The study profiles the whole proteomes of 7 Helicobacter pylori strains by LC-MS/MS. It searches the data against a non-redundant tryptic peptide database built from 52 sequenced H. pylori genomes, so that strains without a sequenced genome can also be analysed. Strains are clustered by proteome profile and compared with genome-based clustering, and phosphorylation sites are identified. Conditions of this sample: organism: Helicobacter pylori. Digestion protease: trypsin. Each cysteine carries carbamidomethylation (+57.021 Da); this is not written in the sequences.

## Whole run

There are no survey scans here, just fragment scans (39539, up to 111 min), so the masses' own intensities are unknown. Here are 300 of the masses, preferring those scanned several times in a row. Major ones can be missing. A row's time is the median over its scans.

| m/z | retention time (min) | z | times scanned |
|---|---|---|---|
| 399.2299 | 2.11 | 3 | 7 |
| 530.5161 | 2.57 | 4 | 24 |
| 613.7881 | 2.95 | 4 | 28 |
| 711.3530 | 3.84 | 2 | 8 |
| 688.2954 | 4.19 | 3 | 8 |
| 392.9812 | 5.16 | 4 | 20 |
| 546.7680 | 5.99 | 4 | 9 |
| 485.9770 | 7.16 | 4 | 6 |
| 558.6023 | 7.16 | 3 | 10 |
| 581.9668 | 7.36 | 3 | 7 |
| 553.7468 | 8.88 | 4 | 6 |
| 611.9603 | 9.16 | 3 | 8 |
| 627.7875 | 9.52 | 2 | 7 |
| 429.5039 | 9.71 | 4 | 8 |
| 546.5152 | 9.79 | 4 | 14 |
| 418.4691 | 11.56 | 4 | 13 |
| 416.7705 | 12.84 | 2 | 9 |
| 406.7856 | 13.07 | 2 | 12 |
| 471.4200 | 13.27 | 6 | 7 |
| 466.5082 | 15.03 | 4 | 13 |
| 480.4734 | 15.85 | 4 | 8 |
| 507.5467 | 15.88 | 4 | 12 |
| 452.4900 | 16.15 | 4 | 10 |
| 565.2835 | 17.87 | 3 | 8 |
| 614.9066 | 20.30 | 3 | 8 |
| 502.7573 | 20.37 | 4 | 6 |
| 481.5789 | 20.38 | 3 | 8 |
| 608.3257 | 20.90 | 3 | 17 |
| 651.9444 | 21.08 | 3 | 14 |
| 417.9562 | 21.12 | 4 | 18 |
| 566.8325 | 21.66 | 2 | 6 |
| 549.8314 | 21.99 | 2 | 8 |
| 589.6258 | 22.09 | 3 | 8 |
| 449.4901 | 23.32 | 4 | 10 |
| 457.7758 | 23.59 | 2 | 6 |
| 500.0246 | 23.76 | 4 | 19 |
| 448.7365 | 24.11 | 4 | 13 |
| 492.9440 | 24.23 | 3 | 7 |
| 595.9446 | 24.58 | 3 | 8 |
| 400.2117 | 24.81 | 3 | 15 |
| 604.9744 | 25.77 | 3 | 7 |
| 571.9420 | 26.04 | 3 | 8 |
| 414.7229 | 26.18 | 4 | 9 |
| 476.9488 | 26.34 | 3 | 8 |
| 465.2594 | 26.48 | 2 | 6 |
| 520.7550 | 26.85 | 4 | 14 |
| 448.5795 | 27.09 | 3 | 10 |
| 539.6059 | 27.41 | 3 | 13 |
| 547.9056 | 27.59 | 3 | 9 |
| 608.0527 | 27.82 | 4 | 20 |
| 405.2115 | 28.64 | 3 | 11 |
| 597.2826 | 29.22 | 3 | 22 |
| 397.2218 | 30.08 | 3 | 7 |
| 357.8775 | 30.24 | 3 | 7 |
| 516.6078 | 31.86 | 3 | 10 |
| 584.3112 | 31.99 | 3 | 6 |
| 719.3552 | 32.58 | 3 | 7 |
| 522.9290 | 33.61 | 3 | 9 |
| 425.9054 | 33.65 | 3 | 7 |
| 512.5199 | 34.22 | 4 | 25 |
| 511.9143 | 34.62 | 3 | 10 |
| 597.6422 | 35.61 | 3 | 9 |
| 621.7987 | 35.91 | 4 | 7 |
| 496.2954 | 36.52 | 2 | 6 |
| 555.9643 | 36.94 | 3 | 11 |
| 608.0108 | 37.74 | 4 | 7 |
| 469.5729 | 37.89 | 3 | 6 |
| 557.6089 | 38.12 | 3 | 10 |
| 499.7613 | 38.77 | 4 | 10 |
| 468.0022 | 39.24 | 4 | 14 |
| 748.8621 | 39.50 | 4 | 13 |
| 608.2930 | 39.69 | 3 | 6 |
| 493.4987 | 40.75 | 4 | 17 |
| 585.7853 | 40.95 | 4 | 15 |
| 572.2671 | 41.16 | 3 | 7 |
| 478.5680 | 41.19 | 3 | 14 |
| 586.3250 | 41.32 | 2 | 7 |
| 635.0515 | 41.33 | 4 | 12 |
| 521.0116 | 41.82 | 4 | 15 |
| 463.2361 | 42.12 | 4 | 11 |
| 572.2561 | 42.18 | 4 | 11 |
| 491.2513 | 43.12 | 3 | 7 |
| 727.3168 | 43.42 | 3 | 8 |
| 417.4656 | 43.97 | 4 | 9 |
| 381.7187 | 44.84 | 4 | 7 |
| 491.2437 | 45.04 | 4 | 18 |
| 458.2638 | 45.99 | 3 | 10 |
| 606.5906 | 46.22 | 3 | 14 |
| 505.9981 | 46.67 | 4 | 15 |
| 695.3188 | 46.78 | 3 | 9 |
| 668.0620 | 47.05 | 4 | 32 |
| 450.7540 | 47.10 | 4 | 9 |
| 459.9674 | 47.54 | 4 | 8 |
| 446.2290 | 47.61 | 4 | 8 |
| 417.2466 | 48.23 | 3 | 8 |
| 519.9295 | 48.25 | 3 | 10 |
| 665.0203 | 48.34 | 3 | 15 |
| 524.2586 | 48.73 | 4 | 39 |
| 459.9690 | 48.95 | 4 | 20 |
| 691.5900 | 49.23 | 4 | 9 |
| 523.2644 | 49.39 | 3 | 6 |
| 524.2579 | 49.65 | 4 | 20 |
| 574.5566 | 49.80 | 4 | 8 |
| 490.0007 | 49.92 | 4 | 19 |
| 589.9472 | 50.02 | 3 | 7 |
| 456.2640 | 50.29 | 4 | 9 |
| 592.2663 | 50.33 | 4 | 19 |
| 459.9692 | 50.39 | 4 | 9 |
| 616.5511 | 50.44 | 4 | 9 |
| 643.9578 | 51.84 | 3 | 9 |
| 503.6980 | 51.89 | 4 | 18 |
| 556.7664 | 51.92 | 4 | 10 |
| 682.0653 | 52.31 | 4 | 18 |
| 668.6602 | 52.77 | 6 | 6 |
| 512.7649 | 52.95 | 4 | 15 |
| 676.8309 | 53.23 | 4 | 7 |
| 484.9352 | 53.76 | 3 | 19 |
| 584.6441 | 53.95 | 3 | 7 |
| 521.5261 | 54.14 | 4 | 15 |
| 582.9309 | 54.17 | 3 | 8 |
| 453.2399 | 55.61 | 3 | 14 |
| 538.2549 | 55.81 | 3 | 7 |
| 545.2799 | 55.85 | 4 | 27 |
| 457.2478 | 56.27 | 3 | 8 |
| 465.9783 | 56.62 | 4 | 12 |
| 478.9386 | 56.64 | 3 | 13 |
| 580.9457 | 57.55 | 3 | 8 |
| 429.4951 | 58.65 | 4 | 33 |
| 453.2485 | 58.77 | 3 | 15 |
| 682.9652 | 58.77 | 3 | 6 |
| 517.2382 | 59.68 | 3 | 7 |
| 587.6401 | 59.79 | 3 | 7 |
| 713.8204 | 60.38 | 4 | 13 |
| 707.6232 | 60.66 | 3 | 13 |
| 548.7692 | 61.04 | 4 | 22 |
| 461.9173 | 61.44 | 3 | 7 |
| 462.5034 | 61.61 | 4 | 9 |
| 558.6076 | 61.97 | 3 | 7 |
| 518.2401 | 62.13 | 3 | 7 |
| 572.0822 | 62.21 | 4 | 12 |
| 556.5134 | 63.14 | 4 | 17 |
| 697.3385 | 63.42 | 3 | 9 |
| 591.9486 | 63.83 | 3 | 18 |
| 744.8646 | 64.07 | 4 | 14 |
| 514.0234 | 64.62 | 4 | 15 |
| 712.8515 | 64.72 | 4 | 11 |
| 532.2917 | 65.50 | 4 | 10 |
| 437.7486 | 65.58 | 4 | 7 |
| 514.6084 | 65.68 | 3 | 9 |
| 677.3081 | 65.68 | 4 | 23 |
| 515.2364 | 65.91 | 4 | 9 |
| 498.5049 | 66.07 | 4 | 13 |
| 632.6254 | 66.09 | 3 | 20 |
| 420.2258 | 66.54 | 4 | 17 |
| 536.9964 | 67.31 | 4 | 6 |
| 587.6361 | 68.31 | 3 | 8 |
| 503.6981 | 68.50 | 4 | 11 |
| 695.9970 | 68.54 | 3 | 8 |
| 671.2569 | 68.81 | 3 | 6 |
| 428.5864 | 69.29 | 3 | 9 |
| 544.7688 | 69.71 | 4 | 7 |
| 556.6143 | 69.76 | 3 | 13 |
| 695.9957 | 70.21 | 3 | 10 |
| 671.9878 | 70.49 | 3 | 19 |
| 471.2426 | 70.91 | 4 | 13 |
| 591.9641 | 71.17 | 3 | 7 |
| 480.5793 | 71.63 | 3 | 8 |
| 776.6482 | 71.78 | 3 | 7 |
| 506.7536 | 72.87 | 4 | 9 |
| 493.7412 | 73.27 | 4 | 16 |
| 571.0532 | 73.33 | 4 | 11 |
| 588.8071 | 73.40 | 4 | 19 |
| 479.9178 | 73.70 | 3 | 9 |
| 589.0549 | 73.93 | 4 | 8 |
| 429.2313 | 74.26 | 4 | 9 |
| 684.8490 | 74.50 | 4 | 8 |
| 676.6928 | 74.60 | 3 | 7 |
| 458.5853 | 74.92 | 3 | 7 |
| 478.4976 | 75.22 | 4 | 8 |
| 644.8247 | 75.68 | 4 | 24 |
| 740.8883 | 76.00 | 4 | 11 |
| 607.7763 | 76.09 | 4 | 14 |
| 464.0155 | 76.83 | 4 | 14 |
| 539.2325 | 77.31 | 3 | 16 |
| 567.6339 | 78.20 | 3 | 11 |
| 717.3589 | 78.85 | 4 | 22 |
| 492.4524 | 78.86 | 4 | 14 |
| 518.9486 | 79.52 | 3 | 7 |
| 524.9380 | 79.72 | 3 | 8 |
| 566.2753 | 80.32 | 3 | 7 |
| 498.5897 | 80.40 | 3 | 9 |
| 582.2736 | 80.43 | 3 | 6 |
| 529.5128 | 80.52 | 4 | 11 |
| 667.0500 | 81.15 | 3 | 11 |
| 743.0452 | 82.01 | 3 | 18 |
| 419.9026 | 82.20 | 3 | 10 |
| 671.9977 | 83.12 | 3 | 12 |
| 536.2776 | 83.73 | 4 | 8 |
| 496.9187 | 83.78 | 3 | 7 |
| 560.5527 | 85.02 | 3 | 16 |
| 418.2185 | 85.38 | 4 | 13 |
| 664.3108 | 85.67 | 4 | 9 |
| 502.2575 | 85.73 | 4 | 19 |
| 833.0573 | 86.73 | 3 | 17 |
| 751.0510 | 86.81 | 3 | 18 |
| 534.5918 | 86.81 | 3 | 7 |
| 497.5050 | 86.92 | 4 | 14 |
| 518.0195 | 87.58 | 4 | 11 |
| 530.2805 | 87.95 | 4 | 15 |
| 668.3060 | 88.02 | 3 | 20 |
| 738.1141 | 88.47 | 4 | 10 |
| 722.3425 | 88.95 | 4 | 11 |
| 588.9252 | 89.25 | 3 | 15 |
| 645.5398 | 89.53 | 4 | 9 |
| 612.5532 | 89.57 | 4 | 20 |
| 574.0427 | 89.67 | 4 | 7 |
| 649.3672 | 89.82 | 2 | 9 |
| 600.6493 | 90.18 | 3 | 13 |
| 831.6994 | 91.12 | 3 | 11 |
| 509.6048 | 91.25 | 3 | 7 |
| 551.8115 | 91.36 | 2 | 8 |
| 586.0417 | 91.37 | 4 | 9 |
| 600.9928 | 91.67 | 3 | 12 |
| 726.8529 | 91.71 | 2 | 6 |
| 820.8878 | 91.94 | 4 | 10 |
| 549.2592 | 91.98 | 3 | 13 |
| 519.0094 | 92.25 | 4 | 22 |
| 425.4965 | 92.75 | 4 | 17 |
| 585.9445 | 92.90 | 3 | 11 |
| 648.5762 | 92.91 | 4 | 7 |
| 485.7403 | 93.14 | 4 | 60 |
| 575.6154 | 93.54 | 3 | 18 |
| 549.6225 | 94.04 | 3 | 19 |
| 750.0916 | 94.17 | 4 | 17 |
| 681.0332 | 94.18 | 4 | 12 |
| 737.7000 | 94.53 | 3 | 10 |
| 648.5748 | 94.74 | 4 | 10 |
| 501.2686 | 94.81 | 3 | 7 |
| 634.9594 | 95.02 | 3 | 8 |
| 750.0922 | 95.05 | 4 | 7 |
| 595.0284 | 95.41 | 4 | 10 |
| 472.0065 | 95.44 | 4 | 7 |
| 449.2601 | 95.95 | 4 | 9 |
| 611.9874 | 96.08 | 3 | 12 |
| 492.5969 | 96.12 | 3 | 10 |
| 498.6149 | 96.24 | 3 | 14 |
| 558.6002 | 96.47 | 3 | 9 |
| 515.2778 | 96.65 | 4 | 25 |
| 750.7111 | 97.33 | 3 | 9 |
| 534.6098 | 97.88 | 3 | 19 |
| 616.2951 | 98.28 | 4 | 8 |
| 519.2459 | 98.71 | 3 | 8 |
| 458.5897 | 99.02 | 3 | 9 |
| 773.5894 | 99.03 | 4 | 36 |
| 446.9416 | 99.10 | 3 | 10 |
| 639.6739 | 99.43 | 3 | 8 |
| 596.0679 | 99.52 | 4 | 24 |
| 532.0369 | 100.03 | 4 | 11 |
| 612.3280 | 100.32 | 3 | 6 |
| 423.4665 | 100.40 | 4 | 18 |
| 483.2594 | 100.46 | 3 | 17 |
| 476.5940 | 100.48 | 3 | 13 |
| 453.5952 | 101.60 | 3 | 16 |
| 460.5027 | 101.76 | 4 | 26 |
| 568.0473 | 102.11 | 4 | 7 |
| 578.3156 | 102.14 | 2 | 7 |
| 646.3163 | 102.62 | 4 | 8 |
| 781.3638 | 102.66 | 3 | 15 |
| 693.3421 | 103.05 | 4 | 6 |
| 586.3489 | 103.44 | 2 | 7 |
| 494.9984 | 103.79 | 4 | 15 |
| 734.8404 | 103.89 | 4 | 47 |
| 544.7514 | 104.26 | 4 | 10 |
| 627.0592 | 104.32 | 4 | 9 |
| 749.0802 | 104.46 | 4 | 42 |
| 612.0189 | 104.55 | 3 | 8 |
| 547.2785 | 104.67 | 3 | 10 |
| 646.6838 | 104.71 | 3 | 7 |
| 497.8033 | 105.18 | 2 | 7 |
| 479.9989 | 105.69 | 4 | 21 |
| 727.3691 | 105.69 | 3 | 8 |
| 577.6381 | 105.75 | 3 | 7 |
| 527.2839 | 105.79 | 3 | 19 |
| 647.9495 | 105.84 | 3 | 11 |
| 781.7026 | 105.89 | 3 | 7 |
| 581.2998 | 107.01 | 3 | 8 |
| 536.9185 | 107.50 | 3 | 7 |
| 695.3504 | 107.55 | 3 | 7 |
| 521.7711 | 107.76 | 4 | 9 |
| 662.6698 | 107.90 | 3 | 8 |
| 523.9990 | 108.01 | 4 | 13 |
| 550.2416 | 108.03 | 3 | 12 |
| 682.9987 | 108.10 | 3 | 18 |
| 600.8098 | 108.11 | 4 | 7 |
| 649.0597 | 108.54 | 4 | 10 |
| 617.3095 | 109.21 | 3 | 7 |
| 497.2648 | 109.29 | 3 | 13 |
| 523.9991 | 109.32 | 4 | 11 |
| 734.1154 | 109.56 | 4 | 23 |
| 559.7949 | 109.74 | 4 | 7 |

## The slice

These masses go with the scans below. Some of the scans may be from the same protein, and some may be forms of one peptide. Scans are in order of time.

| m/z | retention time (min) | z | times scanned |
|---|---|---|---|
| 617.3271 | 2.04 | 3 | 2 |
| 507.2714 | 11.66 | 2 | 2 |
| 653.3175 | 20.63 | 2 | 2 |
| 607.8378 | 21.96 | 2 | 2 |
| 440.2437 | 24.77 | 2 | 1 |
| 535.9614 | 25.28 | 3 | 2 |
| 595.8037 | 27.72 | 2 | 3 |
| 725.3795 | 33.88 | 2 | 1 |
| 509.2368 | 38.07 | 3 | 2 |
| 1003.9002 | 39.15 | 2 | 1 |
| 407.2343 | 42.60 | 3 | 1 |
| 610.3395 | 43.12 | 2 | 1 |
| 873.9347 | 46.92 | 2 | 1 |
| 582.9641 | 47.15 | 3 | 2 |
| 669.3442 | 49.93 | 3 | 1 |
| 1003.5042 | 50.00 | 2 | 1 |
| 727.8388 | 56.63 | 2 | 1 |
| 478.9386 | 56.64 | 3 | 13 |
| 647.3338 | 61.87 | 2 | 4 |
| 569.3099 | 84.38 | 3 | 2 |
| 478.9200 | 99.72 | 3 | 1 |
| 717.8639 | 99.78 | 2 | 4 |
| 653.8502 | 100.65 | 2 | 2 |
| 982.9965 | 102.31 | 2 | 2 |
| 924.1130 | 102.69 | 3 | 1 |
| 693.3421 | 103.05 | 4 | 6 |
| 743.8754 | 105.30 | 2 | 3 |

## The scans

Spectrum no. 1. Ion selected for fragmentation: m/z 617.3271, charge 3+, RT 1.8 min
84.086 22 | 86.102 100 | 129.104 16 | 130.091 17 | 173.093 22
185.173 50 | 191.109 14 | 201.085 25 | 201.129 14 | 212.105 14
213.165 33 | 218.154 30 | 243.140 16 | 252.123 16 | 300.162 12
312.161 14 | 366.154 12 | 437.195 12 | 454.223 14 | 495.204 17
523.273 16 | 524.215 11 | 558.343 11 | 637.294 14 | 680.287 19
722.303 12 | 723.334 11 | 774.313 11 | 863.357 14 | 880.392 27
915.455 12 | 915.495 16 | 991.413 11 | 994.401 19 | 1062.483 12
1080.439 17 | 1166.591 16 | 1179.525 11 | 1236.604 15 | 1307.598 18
Best hit: IVAELSANHNQDLNLAK
Confidence: probable, 90%
Alternatives: none in contention
Source protein: Pseudaminic acid synthase (BB468_06010, A0AB36S3Q7)
Labelled peaks:
ion	m/z
y2	218.154
y5	558.343
y8	915.495
y10	1166.591
b2	213.165
y1-H2O	129.104
y1-NH3	130.091
y2-NH3	201.129
y12-NH3	1307.598
a2	185.173
int(VAE)	300.162
int(NHN)	366.154
int(ANHN)	437.195
int(HNQD)	495.204

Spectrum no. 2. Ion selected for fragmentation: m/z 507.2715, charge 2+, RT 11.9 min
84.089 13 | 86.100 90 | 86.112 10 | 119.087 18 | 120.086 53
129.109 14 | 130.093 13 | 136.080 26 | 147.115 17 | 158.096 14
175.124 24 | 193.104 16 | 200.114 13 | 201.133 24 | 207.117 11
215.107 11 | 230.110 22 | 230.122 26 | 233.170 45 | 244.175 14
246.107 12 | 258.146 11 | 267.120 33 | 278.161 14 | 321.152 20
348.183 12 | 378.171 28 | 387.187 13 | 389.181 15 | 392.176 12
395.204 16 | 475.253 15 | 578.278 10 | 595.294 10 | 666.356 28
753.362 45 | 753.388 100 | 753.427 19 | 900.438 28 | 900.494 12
Best hit: IFSASLGYR
Confidence: secure, 99%
Alternatives: none in contention
Source protein: Transporter (HGK51_04110, A0ABD7CCB9)
Labelled peaks:
ion	m/z
y1	175.124
y3	395.204
y6	666.356
y7	753.388
y8	900.438
b3	348.183
y1-NH3	158.096
y2-NH3	321.152
y3-NH3	378.171
y5-NH3	578.278
a2	233.170
int(SAS)	246.107
int(SLG)	258.146

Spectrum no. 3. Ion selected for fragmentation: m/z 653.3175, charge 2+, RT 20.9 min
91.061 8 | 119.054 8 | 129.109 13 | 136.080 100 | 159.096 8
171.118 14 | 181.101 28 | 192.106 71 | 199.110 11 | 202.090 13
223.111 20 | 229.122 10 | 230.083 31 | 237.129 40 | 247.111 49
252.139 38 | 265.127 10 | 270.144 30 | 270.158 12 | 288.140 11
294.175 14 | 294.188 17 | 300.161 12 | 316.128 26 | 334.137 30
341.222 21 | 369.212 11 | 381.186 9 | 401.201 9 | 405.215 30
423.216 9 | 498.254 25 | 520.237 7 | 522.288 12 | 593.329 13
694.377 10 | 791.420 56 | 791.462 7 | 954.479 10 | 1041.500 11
Best hit: YTSYPTAVEFK
Confidence: secure, 99%
Alternatives: none in contention
Source protein: Oxygen-independent coproporphyrinogen III oxidase (hemN, Q9ZLH0)
Labelled peaks:
ion	m/z
y2	294.175
y3	423.216
y4	522.288
y5	593.329
y6	694.377
y7	791.420
y8	954.479
y9	1041.500
b2	265.127
y3-H2O	405.215
b2-H2O	247.111
b3-H2O	334.137
a1	136.080
a2	237.129
int(PTA)	270.144
int(PTAV)	369.212
int(TAVE)	401.201
int(PTAVE)	498.254

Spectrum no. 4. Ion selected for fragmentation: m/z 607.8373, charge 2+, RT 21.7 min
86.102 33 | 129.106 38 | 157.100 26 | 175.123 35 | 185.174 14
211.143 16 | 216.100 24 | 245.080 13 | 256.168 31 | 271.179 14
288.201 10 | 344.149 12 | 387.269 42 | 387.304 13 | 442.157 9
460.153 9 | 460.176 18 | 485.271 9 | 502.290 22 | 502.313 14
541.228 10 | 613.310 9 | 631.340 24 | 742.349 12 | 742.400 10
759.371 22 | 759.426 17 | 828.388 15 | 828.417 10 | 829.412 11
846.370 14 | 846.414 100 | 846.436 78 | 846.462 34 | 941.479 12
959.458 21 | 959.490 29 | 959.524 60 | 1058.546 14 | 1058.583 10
Best hit: GVVLSQEDVLR
Confidence: secure, 99%
Alternatives: none in contention
Source protein: a variant or close relative of Oxygen-independent coproporphyrinogen III oxidase (hemN, Q9ZLH0)
Labelled peaks:
ion	m/z
y1	175.123
y2	288.201
y3	387.269
y4	502.290
y5	631.340
y6	759.426
y7	846.436
y8	959.524
y9	1058.583
b2	157.100
b3	256.168
b8	828.417
y2-NH3	271.179
y4-NH3	485.271
y5-H2O	613.310
y6-NH3	742.349
y7-NH3	829.412
y8-H2O	941.479
a2	129.106
int(SQ)	216.100
int(ED)	245.080
int(EDV)	344.149
int(SQED)	460.176

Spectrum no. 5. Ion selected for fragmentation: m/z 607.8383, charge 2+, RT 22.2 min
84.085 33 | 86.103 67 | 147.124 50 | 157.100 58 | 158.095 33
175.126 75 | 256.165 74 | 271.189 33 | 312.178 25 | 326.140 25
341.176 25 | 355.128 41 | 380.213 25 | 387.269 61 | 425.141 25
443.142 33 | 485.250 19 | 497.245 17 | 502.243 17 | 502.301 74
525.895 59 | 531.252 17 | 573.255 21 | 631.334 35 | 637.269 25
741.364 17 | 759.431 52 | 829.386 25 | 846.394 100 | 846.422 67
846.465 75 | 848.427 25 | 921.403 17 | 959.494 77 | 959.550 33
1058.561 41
The same precursor as scan 4. Recurring here: scan 4's b2, b3, y3, y4, y5, y7 and y9.
Best hit: GVVLSQEDVLR
Confidence: secure, 99%
Alternatives: none in contention
Source protein: a variant or close relative of Oxygen-independent coproporphyrinogen III oxidase (hemN, Q9ZLH0)
Labelled peaks:
ion	m/z
y3	387.269
y4	502.301
y5	631.334
y6++	380.213
y7	846.422
y8	959.494
y9	1058.561
b2	157.100
b3	256.165
y1-NH3	158.095
y4-NH3	485.250
y6-H2O	741.364
y7-NH3	829.386

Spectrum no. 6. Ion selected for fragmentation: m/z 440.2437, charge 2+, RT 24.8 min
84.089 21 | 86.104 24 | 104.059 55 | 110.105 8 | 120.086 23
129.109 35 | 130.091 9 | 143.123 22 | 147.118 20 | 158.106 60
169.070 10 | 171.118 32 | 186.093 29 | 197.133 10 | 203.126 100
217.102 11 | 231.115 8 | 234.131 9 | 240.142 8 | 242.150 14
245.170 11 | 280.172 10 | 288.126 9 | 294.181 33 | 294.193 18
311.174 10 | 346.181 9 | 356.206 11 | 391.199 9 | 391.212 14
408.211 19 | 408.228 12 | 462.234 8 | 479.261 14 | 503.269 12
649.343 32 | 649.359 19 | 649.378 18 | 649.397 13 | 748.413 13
Best hit: MVGLANFK
Confidence: secure, 99%
Alternatives: none in contention
Source protein: Transporter (HGK51_04110, A0ABD7CCB9)
Labelled peaks:
ion	m/z
y1	147.118
y2	294.181
y3	408.228
y4	479.261
y4++	240.142
y6	649.359
y7	748.413
b2	231.115
b3	288.126
y1-NH3	130.091
y3-NH3	391.199
y4-NH3	462.234
a2	203.126
int(GLA)	242.150

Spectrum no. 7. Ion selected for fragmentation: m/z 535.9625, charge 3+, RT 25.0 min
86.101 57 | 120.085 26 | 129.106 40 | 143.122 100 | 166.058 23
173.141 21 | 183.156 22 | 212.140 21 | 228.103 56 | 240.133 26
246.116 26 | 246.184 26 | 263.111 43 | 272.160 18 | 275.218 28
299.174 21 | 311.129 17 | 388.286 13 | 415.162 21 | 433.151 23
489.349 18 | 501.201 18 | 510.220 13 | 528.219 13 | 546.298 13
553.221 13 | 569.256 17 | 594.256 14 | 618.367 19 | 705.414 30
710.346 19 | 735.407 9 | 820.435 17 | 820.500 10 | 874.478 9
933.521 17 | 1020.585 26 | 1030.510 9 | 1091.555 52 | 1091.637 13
Best hit: GLSGTVASLDSETLKK
Confidence: secure, 99%
Alternatives: none in contention
Source protein: Transporter (HGK51_04110, A0ABD7CCB9)
Labelled peaks:
ion	m/z
y2	275.218
y3	388.286
y4	489.349
y5	618.367
y6	705.414
y7	820.435
y8	933.521
y9	1020.585
y10	1091.555
y10++	546.298
b3-H2O	240.133
a2	143.122
int(TVA)	272.160
int(DSET)	433.151

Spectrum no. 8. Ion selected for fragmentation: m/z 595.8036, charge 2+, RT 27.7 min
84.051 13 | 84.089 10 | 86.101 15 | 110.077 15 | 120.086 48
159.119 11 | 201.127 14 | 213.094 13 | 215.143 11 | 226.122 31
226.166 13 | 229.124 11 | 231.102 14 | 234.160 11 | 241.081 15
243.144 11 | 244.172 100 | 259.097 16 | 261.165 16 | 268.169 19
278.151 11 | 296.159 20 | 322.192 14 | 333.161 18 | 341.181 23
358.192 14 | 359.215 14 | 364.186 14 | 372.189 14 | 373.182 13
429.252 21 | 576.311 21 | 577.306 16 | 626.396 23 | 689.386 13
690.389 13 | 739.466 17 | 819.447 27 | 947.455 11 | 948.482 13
Best hit: GSVEEIFANPK
Confidence: secure, 99%
Alternatives: none in contention
Source protein: Methionine import ATP-binding protein MetN (metN, O26096)
Labelled peaks:
ion	m/z
y2	244.172
y4	429.252
y5	576.311
y6	689.386
b4	373.182
b9	947.455
y3-NH3	341.181
b3-H2O	226.122
int(FAN)	333.161
y5 13C	577.306

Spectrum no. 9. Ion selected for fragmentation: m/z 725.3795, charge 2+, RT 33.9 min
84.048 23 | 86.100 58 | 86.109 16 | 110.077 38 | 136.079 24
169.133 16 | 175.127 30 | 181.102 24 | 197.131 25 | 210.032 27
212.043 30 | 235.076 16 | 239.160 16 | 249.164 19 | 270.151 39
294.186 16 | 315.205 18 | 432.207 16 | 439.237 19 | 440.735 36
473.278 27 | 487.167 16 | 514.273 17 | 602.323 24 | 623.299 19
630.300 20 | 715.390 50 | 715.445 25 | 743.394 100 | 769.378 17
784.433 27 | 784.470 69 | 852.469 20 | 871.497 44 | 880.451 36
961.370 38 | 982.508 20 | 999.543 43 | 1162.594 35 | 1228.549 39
Best hit: SSLYQSPTIGQLR
Confidence: probable, 90%
Alternatives: none in contention
Source protein: Transporter (HGK51_04110, A0ABD7CCB9)
Labelled peaks:
ion	m/z
y4	473.278
y7	784.470
y8	871.497
y9	999.543
b11	1162.594
y9-NH3	982.508
b3-H2O	270.151

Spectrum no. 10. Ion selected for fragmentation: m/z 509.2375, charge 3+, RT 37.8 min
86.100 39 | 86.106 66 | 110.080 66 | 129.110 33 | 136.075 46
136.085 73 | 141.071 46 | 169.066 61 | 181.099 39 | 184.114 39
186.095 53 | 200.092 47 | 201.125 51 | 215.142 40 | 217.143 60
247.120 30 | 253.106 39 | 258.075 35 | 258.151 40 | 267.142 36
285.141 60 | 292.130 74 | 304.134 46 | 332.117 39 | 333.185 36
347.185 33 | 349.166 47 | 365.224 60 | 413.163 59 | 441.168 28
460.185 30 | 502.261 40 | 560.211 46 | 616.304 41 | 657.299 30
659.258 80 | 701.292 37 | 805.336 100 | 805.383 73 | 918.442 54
Best hit: ANYQMIGMDHFAK
Confidence: probable, 90%
Alternatives: none in contention
Source protein: Oxygen-independent coproporphyrinogen III oxidase (hemN, Q9ZLH0)
Labelled peaks:
ion	m/z
y3	365.224
y4	502.261
y7	805.383
y8	918.442
y2-NH3	201.125
b2-NH3	169.066
b3-NH3	332.117
b4-NH3	460.185
imm. Y	136.075

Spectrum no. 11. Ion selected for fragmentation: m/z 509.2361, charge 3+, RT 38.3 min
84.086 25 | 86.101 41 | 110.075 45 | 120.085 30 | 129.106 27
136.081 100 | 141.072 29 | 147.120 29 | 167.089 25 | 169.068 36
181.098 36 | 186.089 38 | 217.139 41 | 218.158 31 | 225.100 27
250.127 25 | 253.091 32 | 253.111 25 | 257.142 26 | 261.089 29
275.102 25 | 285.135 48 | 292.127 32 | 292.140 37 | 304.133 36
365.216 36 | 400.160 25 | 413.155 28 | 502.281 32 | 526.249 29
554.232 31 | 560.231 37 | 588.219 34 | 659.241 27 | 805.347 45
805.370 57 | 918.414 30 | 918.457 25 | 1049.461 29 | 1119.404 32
The same precursor as scan 10. Recurring here: scan 10's y3, y7 and y8.
Best hit: ANYQMIGMDHFAK
Confidence: secure, 99%
Alternatives: none in contention
Source protein: Oxygen-independent coproporphyrinogen III oxidase (hemN, Q9ZLH0)
Labelled peaks:
ion	m/z
y3	365.216
y4	502.281
y7	805.370
y8	918.457
b2	186.089
y1-H2O	129.106
int(DHF)	400.160

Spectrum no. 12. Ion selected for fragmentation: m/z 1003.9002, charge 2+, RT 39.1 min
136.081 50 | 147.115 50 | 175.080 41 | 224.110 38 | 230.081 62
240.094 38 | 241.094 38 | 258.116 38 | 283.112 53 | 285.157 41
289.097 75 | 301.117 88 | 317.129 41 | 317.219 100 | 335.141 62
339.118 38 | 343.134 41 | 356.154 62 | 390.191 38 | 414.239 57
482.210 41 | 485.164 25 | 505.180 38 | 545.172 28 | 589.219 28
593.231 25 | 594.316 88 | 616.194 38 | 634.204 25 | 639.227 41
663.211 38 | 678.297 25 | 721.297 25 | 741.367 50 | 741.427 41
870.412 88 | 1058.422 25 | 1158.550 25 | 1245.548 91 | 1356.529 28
Best hit: AGGDMSDQSCQEFYNGLK
Confidence: secure, 99%
Alternatives: none in contention
Source protein: Transporter (HGK51_04110, A0ABD7CCB9)
Labelled peaks:
ion	m/z
y1	147.115
y3	317.219
y5	594.316
y6	741.367
y7	870.412
y9	1158.550
y10	1245.548
b4	301.117
b7	634.204
y4-NH3	414.239
y11-NH3	1356.529
y11-H2O++	678.297
b4-H2O	283.112
b7-H2O	616.194
int(NGL)	285.157
int(CQ)	289.097

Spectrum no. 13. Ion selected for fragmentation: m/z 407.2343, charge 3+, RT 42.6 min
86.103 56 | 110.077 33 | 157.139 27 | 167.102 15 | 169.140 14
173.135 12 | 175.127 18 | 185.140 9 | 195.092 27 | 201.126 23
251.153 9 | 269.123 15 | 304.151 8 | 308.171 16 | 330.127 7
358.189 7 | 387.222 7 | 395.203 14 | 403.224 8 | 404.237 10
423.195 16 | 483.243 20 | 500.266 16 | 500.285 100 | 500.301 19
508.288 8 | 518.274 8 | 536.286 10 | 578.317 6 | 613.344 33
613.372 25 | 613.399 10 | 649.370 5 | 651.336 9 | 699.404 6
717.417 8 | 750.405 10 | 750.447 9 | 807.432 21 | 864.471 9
Best hit: ALDLGHLPVER
Confidence: secure, 99%
Alternatives: none in contention
Source protein: Oxygen-independent coproporphyrinogen III oxidase (hemN, Q9ZLH0)
Labelled peaks:
ion	m/z
y2	304.151
y3	403.224
y4	500.285
y5	613.372
y6	750.405
y7	807.432
y7++	404.237
y9++	518.274
y4-NH3	483.243
y7-H2O++	395.203
a2	157.139
int(LGH)	308.171
int(DLGH)	423.195

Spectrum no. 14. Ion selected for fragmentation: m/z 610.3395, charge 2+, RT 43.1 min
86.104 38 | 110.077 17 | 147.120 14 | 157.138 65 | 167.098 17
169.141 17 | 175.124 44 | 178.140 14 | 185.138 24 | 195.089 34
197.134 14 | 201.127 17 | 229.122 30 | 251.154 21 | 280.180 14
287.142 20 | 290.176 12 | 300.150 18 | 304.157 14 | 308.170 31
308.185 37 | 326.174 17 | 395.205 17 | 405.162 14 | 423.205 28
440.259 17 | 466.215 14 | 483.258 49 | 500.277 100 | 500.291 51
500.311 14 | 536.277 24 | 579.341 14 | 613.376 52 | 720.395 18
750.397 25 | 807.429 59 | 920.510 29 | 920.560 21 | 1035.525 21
The same neutral mass as scan 13, in a different charge state. Shared peaks include scan 13's y2, y4, y5, y6 and y7.
Best hit: ALDLGHLPVER
Confidence: secure, 99%
Alternatives: none in contention
Source protein: Oxygen-independent coproporphyrinogen III oxidase (hemN, Q9ZLH0)
Labelled peaks:
ion	m/z
y2	304.157
y4	500.277
y5	613.376
y6	750.397
y7	807.429
y8	920.510
y9	1035.525
b3	300.150
b7	720.395
y2-NH3	287.142
y4-NH3	483.258
y7-H2O++	395.205
a2	157.138
int(LGH)	308.170

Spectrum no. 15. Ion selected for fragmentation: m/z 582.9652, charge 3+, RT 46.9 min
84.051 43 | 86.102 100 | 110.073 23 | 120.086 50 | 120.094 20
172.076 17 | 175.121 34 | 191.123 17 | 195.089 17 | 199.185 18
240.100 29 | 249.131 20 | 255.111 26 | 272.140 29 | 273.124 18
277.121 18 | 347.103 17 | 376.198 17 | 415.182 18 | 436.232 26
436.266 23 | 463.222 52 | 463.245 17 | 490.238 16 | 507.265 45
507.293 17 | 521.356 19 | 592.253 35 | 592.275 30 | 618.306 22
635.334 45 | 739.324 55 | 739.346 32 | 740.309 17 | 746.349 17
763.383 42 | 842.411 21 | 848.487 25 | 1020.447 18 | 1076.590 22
Best hit: ALGNTAATNGLQQAFNR
Confidence: probable, 90%
Alternatives: none in contention
Source protein: Transporter (HGK51_04110, A0ABD7CCB9)
Labelled peaks:
ion	m/z
y1	175.121
y3	436.232
y4	507.265
y5	635.334
y6	763.383
y2-NH3	272.140
y4-NH3	490.238
y5-NH3	618.306
y6-NH3	746.349
int(GNT-H2O)	255.111
int(GNT)	273.124
Apparently also in the isolation window: KGHLILGEVEQDNGVFESSGGR/4 at m/z 582.79, with y4 376.198, b4 436.266, y5 463.222, y6 592.275, y7 739.346

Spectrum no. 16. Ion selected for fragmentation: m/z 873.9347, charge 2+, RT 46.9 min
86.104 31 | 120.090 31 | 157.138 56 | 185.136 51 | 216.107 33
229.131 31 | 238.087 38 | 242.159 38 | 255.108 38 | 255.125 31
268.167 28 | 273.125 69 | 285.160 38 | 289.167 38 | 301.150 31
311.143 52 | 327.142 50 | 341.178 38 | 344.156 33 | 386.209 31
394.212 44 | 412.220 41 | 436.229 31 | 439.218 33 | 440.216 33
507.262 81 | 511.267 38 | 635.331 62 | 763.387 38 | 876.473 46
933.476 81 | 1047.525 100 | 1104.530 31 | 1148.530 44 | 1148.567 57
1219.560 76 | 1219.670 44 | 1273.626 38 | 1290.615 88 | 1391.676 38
Same neutral mass as scan 15, in a different charge state and at about the same time. Recurring here: scan 15's y3, y4, y5 and y6.
Best hit: ALGNTAATNGLQQAFNR
Confidence: secure, 99%
Alternatives: none in contention
Source protein: Transporter (HGK51_04110, A0ABD7CCB9)
Labelled peaks:
ion	m/z
y2	289.167
y3	436.229
y4	507.262
y5	635.331
y6	763.387
y7	876.473
y8	933.476
y9	1047.525
y10	1148.567
y12	1290.615
y13	1391.676
b2	185.136
b3	242.159
y12-NH3	1273.626
b5-H2O	439.218
b5-NH3	440.216
b6-NH3	511.267
a2	157.138
int(GNTA)	344.156

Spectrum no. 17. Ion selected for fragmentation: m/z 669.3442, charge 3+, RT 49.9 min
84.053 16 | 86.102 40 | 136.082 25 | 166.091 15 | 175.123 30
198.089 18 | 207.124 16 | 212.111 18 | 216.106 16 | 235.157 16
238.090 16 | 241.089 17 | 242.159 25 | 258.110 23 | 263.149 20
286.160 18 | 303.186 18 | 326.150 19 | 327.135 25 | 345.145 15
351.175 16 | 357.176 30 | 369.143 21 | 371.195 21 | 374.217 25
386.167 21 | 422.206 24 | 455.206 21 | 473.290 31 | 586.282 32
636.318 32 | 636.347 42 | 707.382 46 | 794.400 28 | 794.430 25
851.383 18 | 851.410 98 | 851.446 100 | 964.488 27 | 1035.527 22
Best hit: IQEQSLNGTALGSAYVAGAR
Confidence: secure, 99%
Alternatives: none in contention
Source protein: Transporter (HGK51_04110, A0ABD7CCB9)
Labelled peaks:
ion	m/z
y1	175.123
y3	303.186
y4	374.217
y5	473.290
y6	636.347
y7	707.382
y8	794.430
y9	851.446
y10	964.488
y11	1035.527
b2	242.159
b3	371.195
b5	586.282
y3-NH3	286.160
y4-NH3	357.176
int(QE)	258.110
int(EQS-H2O)	327.135
int(EQS)	345.145
int(QEQ)	386.167

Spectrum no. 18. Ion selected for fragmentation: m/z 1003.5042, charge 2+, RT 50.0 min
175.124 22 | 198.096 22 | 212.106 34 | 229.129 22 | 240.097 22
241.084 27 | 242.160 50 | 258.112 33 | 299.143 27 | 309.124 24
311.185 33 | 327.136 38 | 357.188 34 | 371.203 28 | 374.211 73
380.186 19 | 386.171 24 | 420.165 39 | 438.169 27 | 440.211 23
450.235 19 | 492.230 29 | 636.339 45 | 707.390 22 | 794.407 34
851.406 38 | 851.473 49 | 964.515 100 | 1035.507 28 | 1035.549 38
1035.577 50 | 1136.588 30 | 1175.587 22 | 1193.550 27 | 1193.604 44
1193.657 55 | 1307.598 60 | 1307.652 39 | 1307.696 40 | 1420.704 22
The same neutral mass as scan 17, at another charge and at about the same time. Shared peaks include that scan's y4, y6, y7 and y11.
Best hit: IQEQSLNGTALGSAYVAGAR
Confidence: secure, 99%
Alternatives: none in contention
Source protein: Transporter (HGK51_04110, A0ABD7CCB9)
Labelled peaks:
ion	m/z
y4	374.211
y6	636.339
y7	707.390
y8	794.407
y9	851.406
y10	964.515
y11	1035.549
y12	1136.588
y13	1193.604
y14	1307.652
y15	1420.704
y2-NH3	229.129
y4-NH3	357.188
y13-H2O	1175.587

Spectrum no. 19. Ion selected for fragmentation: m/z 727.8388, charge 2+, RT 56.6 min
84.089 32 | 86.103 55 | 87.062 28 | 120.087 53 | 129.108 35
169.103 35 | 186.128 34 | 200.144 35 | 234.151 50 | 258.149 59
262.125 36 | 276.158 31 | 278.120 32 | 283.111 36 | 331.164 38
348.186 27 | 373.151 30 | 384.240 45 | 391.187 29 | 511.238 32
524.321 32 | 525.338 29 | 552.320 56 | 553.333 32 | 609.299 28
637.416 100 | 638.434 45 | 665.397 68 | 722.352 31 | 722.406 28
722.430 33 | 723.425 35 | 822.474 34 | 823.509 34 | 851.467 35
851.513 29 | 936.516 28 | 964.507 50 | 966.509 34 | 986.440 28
Best hit: AATDSMGVIAFDEK
Confidence: probable, 90%
Alternatives: none in contention
Source protein: Tryptophan--tRNA ligase (trpS, P56396)
Labelled peaks:
ion	m/z
y2	276.158
y3	391.187
y5	609.299
y6	722.352
y2-H2O	258.149
Apparently also in the isolation window: NLRPAIGQNVEFNVDYNSK/3 at m/z 726.70, with y3 348.186, b3 384.240, b5 552.320, b7 722.430

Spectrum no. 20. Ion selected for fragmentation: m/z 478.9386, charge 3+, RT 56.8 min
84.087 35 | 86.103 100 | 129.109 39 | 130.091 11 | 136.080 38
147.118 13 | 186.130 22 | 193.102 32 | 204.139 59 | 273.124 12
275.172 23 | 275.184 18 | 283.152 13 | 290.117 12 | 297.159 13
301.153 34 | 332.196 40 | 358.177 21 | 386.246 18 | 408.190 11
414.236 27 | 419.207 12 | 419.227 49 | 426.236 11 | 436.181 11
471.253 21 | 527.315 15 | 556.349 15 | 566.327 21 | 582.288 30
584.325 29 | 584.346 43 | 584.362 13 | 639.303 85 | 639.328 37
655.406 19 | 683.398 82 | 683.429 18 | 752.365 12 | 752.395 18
Best hit: KGDILGVIGYSGAGK
Confidence: secure, 99%
Alternatives: none in contention
Source protein: Methionine import ATP-binding protein MetN (metN, O26096)
Labelled peaks:
ion	m/z
y1	147.118
y2	204.139
y3	275.172
y4	332.196
y5	419.227
y6	582.288
y7	639.303
y8	752.395
y9++	426.236
b2	186.130
b3	301.153
b4	414.236
b5	527.315
b6	584.346
b7	683.398
y1-NH3	130.091
b6-H2O	566.327
a4	386.246
a6	556.349
a7	655.406
int(SGAG)	273.124

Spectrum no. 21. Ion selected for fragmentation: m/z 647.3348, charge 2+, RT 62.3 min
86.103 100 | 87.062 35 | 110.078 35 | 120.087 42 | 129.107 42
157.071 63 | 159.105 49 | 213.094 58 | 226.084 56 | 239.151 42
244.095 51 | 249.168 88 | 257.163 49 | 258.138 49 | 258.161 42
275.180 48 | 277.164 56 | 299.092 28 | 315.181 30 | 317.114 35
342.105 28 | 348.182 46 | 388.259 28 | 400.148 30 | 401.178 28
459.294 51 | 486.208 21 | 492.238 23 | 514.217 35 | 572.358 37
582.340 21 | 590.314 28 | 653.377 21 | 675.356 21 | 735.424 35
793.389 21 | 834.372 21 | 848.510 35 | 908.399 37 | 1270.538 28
Best hit: SDNELYLALQK
Confidence: secure, 99%
Alternatives: none in contention
Source protein: Oxygen-independent coproporphyrinogen III oxidase (hemN, Q9ZLH0)
Labelled peaks:
ion	m/z
y2	275.180
y3	388.259
y4	459.294
y5	572.358
y6	735.424
y7	848.510
b3	317.114
y2-H2O	257.163
y2-NH3	258.138
b3-H2O	299.092

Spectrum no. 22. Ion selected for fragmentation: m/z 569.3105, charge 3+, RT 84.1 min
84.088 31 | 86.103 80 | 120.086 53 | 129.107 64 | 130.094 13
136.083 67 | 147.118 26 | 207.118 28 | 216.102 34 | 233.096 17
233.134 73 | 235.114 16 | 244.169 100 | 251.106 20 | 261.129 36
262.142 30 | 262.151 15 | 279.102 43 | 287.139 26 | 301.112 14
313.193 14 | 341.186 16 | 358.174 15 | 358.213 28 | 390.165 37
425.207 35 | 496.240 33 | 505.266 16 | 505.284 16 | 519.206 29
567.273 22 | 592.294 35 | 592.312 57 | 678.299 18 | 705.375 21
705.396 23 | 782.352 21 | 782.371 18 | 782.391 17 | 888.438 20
Best hit: LKPYEEAGLLSFNPK
Confidence: secure, 99%
Alternatives: none in contention
Source protein: a variant or close relative of Oxygen-independent coproporphyrinogen III oxidase (hemN, Q9ZLH0)
Labelled peaks:
ion	m/z
y1	147.118
y2	244.169
y3	358.213
y4	505.284
y5	592.312
y6	705.396
b8	888.438
y1-H2O	129.107
y3-NH3	341.186
int(PYE)	390.165

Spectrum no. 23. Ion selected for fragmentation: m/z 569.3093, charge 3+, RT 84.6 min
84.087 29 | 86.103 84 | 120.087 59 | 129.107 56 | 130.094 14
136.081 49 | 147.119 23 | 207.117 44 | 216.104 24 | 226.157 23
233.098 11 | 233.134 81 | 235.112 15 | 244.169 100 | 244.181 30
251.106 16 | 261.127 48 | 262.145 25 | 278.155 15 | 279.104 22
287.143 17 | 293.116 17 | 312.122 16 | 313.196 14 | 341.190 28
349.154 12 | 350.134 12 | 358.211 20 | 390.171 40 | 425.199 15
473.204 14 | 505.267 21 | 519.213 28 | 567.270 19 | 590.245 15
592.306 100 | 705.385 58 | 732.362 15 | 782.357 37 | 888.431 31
The same precursor as scan 22. The peaks in common include scan 22's b8, y2, y3, y5 and y6.
Best hit: LKPYEEAGLLSFNPK
Confidence: probable, 90%
Alternatives: none in contention
Source protein: a variant or close relative of Oxygen-independent coproporphyrinogen III oxidase (hemN, Q9ZLH0)
Labelled peaks:
ion	m/z
y2	244.169
y3	358.211
y4	505.267
y5	592.306
y6	705.385
b8	888.431
y2-H2O	226.157
y3-NH3	341.190
int(SFN)	349.154
int(PYEEA)	590.245

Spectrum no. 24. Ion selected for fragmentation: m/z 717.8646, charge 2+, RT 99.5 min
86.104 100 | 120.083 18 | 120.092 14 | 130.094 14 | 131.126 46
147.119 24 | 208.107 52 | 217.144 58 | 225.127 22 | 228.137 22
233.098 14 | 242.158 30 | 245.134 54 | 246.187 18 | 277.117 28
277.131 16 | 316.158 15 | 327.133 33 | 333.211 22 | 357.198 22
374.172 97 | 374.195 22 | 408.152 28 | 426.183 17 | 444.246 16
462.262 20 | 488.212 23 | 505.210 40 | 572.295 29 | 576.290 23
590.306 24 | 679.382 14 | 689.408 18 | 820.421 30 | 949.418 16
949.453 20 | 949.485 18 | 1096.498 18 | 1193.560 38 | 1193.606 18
Best hit: IQPFEMVQESVK
Confidence: secure, 99%
Alternatives: none in contention
Source protein: Oxygen-independent coproporphyrinogen III oxidase (hemN, Q9ZLH0)
Labelled peaks:
ion	m/z
y2	246.187
y3	333.211
y4	462.262
y5	590.306
y6	689.408
y7	820.421
y8	949.453
y9	1096.498
y10	1193.606
b2	242.158
y4-H2O	444.246
y5-H2O	572.295
b2-NH3	225.127
int(PFE)	374.172
int(EMVQ)	488.212
int(PFEM)	505.210
imm. F	120.083

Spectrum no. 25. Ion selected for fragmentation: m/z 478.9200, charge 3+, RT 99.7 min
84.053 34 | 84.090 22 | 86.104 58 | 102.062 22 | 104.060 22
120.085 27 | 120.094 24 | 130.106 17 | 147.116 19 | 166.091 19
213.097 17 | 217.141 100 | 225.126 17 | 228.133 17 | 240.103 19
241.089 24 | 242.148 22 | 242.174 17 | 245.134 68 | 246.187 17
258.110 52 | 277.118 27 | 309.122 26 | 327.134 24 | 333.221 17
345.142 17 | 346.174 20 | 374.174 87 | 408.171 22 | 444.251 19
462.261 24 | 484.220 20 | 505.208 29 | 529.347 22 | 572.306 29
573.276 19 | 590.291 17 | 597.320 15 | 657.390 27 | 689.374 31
The same neutral mass as scan 24, at another charge and at about the same time. Recurring here: scan 24's y2, y3 and y4.
Best hit: IQPFEMVQESVK
Confidence: secure, 99%
Alternatives: none in contention
Source protein: Oxygen-independent coproporphyrinogen III oxidase (hemN, Q9ZLH0)
Labelled peaks:
ion	m/z
y1	147.116
y2	246.187
y3	333.221
y4	462.261
y6	689.374
y10++	597.320
b2	242.148
y4-H2O	444.251
y5-H2O	572.306
y5-NH3	573.276
b2-NH3	225.126
int(QES-H2O)	327.134
int(QES)	345.142
int(PFE)	374.174
int(FEM)	408.171
imm. F	120.085

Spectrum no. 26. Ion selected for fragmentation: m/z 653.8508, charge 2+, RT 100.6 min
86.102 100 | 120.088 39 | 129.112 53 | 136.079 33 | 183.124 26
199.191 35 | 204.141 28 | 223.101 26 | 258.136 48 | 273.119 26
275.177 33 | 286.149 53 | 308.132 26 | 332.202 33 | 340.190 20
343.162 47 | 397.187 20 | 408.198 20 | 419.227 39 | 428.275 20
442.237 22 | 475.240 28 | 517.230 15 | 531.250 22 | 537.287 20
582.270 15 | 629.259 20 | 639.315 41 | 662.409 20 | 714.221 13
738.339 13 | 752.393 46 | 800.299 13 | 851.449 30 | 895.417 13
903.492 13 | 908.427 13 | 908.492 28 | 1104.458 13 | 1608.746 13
Relative to scan 20, the neutral mass is about 128.11 Da lighter. Shared peaks include scan 20's y2, y3, y4, y5, y7 and y8.
Best hit: GDILGVIGYSGAGK
Confidence: secure, 99%
Alternatives: none in contention
Source protein: Methionine import ATP-binding protein MetN (metN, O26096)
Labelled peaks:
ion	m/z
y2	204.141
y3	275.177
y4	332.202
y5	419.227
y6	582.270
y7	639.315
y8	752.393
y9	851.449
y10	908.492
b3	286.149
b6-H2O	537.287
a3	258.136
int(SGAG)	273.119
int(GYS)	308.132
imm. Y	136.079

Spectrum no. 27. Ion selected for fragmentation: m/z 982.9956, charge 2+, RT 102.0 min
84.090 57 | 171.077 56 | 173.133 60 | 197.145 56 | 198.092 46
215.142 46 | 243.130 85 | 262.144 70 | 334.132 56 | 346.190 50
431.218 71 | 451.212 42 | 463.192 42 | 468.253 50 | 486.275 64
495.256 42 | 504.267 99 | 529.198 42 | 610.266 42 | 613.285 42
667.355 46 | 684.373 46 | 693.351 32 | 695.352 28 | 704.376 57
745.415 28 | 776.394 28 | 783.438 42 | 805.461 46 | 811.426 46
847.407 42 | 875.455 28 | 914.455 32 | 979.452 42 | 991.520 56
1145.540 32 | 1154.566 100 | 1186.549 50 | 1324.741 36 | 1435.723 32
Best hit: VPTTNQGLYSVTSLEIDK
Confidence: probable, 90%
Alternatives: none in contention
Source protein: Transporter (HGK51_04110, A0ABD7CCB9)
Labelled peaks:
ion	m/z
y2	262.144
y4	504.267
y6	704.376
y7	805.461
y9	991.520
y10	1154.566
y12	1324.741
b8	811.426
y4-H2O	486.275
y13-NH3	1435.723
b5-H2O	495.256
a8	783.438
int(TSLE)	431.218
int(YSVT)	451.212

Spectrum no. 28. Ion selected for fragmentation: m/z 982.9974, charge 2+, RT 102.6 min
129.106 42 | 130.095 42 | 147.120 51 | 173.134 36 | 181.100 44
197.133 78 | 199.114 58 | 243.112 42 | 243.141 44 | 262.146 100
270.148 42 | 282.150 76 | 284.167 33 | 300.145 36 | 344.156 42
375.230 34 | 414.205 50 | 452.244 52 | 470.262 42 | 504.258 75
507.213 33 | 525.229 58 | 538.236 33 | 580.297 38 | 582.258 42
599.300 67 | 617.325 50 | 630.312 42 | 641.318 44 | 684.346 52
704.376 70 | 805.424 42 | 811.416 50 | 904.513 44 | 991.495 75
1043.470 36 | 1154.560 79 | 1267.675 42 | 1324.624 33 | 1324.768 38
Same precursor as scan 27. Shared peaks include scan 27's b8, y2, y4, y6 and y10.
Best hit: VPTTNQGLYSVTSLEIDK
Confidence: secure, 99%
Alternatives: none in contention
Source protein: Transporter (HGK51_04110, A0ABD7CCB9)
Labelled peaks:
ion	m/z
y2	262.146
y3	375.230
y4	504.258
y5	617.325
y6	704.376
y7	805.424
y8	904.513
y9	991.495
y10	1154.560
y11	1267.675
b2	197.133
b6	641.318
b8	811.416
b10-H2O	1043.470
int(TNQ)	344.156

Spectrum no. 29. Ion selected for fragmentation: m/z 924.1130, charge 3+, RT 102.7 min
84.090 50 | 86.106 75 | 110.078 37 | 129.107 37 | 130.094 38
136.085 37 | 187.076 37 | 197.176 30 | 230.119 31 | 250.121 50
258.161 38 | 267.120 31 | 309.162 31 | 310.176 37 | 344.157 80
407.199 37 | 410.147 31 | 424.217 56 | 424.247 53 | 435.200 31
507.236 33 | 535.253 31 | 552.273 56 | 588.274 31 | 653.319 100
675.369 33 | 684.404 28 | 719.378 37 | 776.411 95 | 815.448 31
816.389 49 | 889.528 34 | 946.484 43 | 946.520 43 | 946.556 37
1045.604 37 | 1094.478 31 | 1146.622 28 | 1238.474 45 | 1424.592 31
Best hit: KFTQTIGIGVTSIGEGSDYYTQNYK
Confidence: secure, 99%
Alternatives: none in contention
Source protein: Oxygen-independent coproporphyrinogen III oxidase (hemN, Q9ZLH0)
Labelled peaks:
ion	m/z
y2	310.176
y3	424.217
y4	552.273
y5	653.319
y6	816.389
y8	1094.478
y12	1424.592
b7	776.411
b8	889.528
b9	946.520
b10	1045.604
b11	1146.622
y3-NH3	407.199
y4-NH3	535.253
b2-H2O	258.161
int(TQN)	344.157

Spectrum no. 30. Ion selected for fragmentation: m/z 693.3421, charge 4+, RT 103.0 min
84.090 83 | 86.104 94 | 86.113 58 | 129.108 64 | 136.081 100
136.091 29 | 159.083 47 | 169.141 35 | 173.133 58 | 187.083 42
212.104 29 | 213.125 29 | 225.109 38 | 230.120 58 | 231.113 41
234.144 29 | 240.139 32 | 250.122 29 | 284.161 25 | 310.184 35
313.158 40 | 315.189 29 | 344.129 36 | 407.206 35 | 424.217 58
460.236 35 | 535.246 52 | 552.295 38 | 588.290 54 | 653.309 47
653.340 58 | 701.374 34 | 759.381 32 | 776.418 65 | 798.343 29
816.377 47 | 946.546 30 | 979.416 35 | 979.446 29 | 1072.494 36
Same neutral mass as scan 29, in a different charge state and at about the same time. Recurring here: scan 29's b7, y2, y3 and y6.
Best hit: KFTQTIGIGVTSIGEGSDYYTQNYK
Confidence: probable, 90%
Alternatives: none in contention
Source protein: Oxygen-independent coproporphyrinogen III oxidase (hemN, Q9ZLH0)
Labelled peaks:
ion	m/z
y2	310.184
y3	424.217
y4	552.295
y5	653.340
y6	816.377
y7	979.446
b7	776.418
b9	946.546
y3-NH3	407.206
y4-NH3	535.246
b6-H2O	701.374
b7-NH3	759.381

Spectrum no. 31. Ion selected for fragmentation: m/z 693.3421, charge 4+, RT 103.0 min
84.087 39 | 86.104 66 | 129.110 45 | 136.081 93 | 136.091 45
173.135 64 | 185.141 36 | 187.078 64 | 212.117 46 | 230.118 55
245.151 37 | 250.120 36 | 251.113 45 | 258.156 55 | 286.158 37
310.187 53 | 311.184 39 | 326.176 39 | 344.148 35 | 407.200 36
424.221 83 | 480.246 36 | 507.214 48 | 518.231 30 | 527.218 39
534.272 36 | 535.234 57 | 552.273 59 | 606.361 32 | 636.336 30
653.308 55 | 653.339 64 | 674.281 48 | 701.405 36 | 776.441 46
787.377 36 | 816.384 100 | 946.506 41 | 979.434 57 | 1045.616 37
The same precursor as scan 30 and at about the same time. The peaks in common include that scan's y2, y3, y5, y6 and y7.
Best hit: KFTQTIGIGVTSIGEGSDYYTQNYK
Confidence: probable, 90%
Alternatives: none in contention
Source protein: Oxygen-independent coproporphyrinogen III oxidase (hemN, Q9ZLH0)
Labelled peaks:
ion	m/z
y2	310.187
y3	424.221
y4	552.273
y5	653.339
y6	816.384
y7	979.434
b7	776.441
b9	946.506
b10	1045.616
y3-NH3	407.200
y4-H2O	534.272
y4-NH3	535.234
b2-H2O	258.156
b6-H2O	701.405
int(YTQN)	507.214

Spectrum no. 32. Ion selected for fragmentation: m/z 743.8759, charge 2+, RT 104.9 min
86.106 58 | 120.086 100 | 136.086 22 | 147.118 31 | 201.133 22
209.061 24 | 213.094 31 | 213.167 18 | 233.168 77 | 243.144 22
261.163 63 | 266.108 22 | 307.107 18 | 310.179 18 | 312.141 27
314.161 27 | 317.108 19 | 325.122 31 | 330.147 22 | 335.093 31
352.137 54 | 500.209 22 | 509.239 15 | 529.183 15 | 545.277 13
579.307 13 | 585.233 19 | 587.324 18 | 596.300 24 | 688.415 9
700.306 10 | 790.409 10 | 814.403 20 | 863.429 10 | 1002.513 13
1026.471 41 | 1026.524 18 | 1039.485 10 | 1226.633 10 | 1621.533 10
Best hit: FLVTPDFANATYK
Confidence: secure, 99%
Alternatives: none in contention
Source protein: Transporter (HGK51_04110, A0ABD7CCB9)
Labelled peaks:
ion	m/z
y1	147.118
y2	310.179
y5	596.300
y7	814.403
y9	1026.471
y11	1226.633
b2	261.163
b2-H2O	243.144
a1	120.086
a2	233.168

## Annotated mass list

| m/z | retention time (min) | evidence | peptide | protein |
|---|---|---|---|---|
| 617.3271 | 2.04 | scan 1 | IVAELSANHNQDLNLAK | Pseudaminic acid synthase (A0AB36S3Q7) |
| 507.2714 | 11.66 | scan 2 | IFSASLGYR | Transporter (A0ABD7CCB9) |
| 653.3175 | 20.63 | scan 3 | YTSYPTAVEFK | hemN |
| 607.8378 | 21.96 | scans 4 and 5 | GVVLSQEDVLR | a variant or close relative of hemN |
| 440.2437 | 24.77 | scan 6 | MVGLANFK | Transporter (A0ABD7CCB9) |
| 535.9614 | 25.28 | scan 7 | GLSGTVASLDSETLKK | Transporter (A0ABD7CCB9) |
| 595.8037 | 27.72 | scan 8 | GSVEEIFANPK | metN |
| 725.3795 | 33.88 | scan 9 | SSLYQSPTIGQLR | Transporter (A0ABD7CCB9) |
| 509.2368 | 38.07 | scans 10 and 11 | ANYQMIGMDHFAK | hemN |
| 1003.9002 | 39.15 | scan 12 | AGGDMSDQSCQEFYNGLK | Transporter (A0ABD7CCB9) |
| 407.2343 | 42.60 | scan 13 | ALDLGHLPVER | hemN |
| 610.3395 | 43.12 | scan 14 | ALDLGHLPVER | hemN |
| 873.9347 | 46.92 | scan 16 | ALGNTAATNGLQQAFNR | Transporter (A0ABD7CCB9) |
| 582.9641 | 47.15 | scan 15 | ALGNTAATNGLQQAFNR | Transporter (A0ABD7CCB9) |
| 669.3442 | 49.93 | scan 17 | IQEQSLNGTALGSAYVAGAR | Transporter (A0ABD7CCB9) |
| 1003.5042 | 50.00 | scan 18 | IQEQSLNGTALGSAYVAGAR | Transporter (A0ABD7CCB9) |
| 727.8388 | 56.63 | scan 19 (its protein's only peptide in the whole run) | AATDSMGVIAFDEK | trpS (rests on one peptide) |
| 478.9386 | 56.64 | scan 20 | KGDILGVIGYSGAGK | metN |
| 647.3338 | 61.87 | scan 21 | SDNELYLALQK | hemN |
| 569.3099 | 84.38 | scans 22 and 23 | LKPYEEAGLLSFNPK | a variant or close relative of hemN |
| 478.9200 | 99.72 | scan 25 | IQPFEMVQESVK | hemN |
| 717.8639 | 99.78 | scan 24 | IQPFEMVQESVK | hemN |
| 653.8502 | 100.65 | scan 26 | GDILGVIGYSGAGK | metN |
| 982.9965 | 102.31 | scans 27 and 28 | VPTTNQGLYSVTSLEIDK | Transporter (A0ABD7CCB9) |
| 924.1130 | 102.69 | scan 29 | KFTQTIGIGVTSIGEGSDYYTQNYK | hemN |
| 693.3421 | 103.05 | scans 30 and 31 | KFTQTIGIGVTSIGEGSDYYTQNYK | hemN |
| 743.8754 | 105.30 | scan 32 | FLVTPDFANATYK | Transporter (A0ABD7CCB9) |

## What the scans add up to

- Scans 2, 6, 7, 9, 12, 15, 16, 17, 18, 27, 28 and 32: 9 peptides of Transporter (HGK51_04110, A0ABD7CCB9). These scans cover residues 34-53, 94-111, 131-147, 309-326, 449-485 and 565-586 of its 587 residues.
- Scans 3, 4, 5, 10, 11, 13, 14, 21, 22, 23, 24, 25, 29, 30 and 31: 8 peptides of Oxygen-independent coproporphyrinogen III oxidase (hemN, Q9ZLH0) or of its close relatives.
- Scans 8, 20 and 26: 3 peptides of Methionine import ATP-binding protein MetN (metN, O26096). These scans cover residues 28-42 and 221-231 of its 327 residues.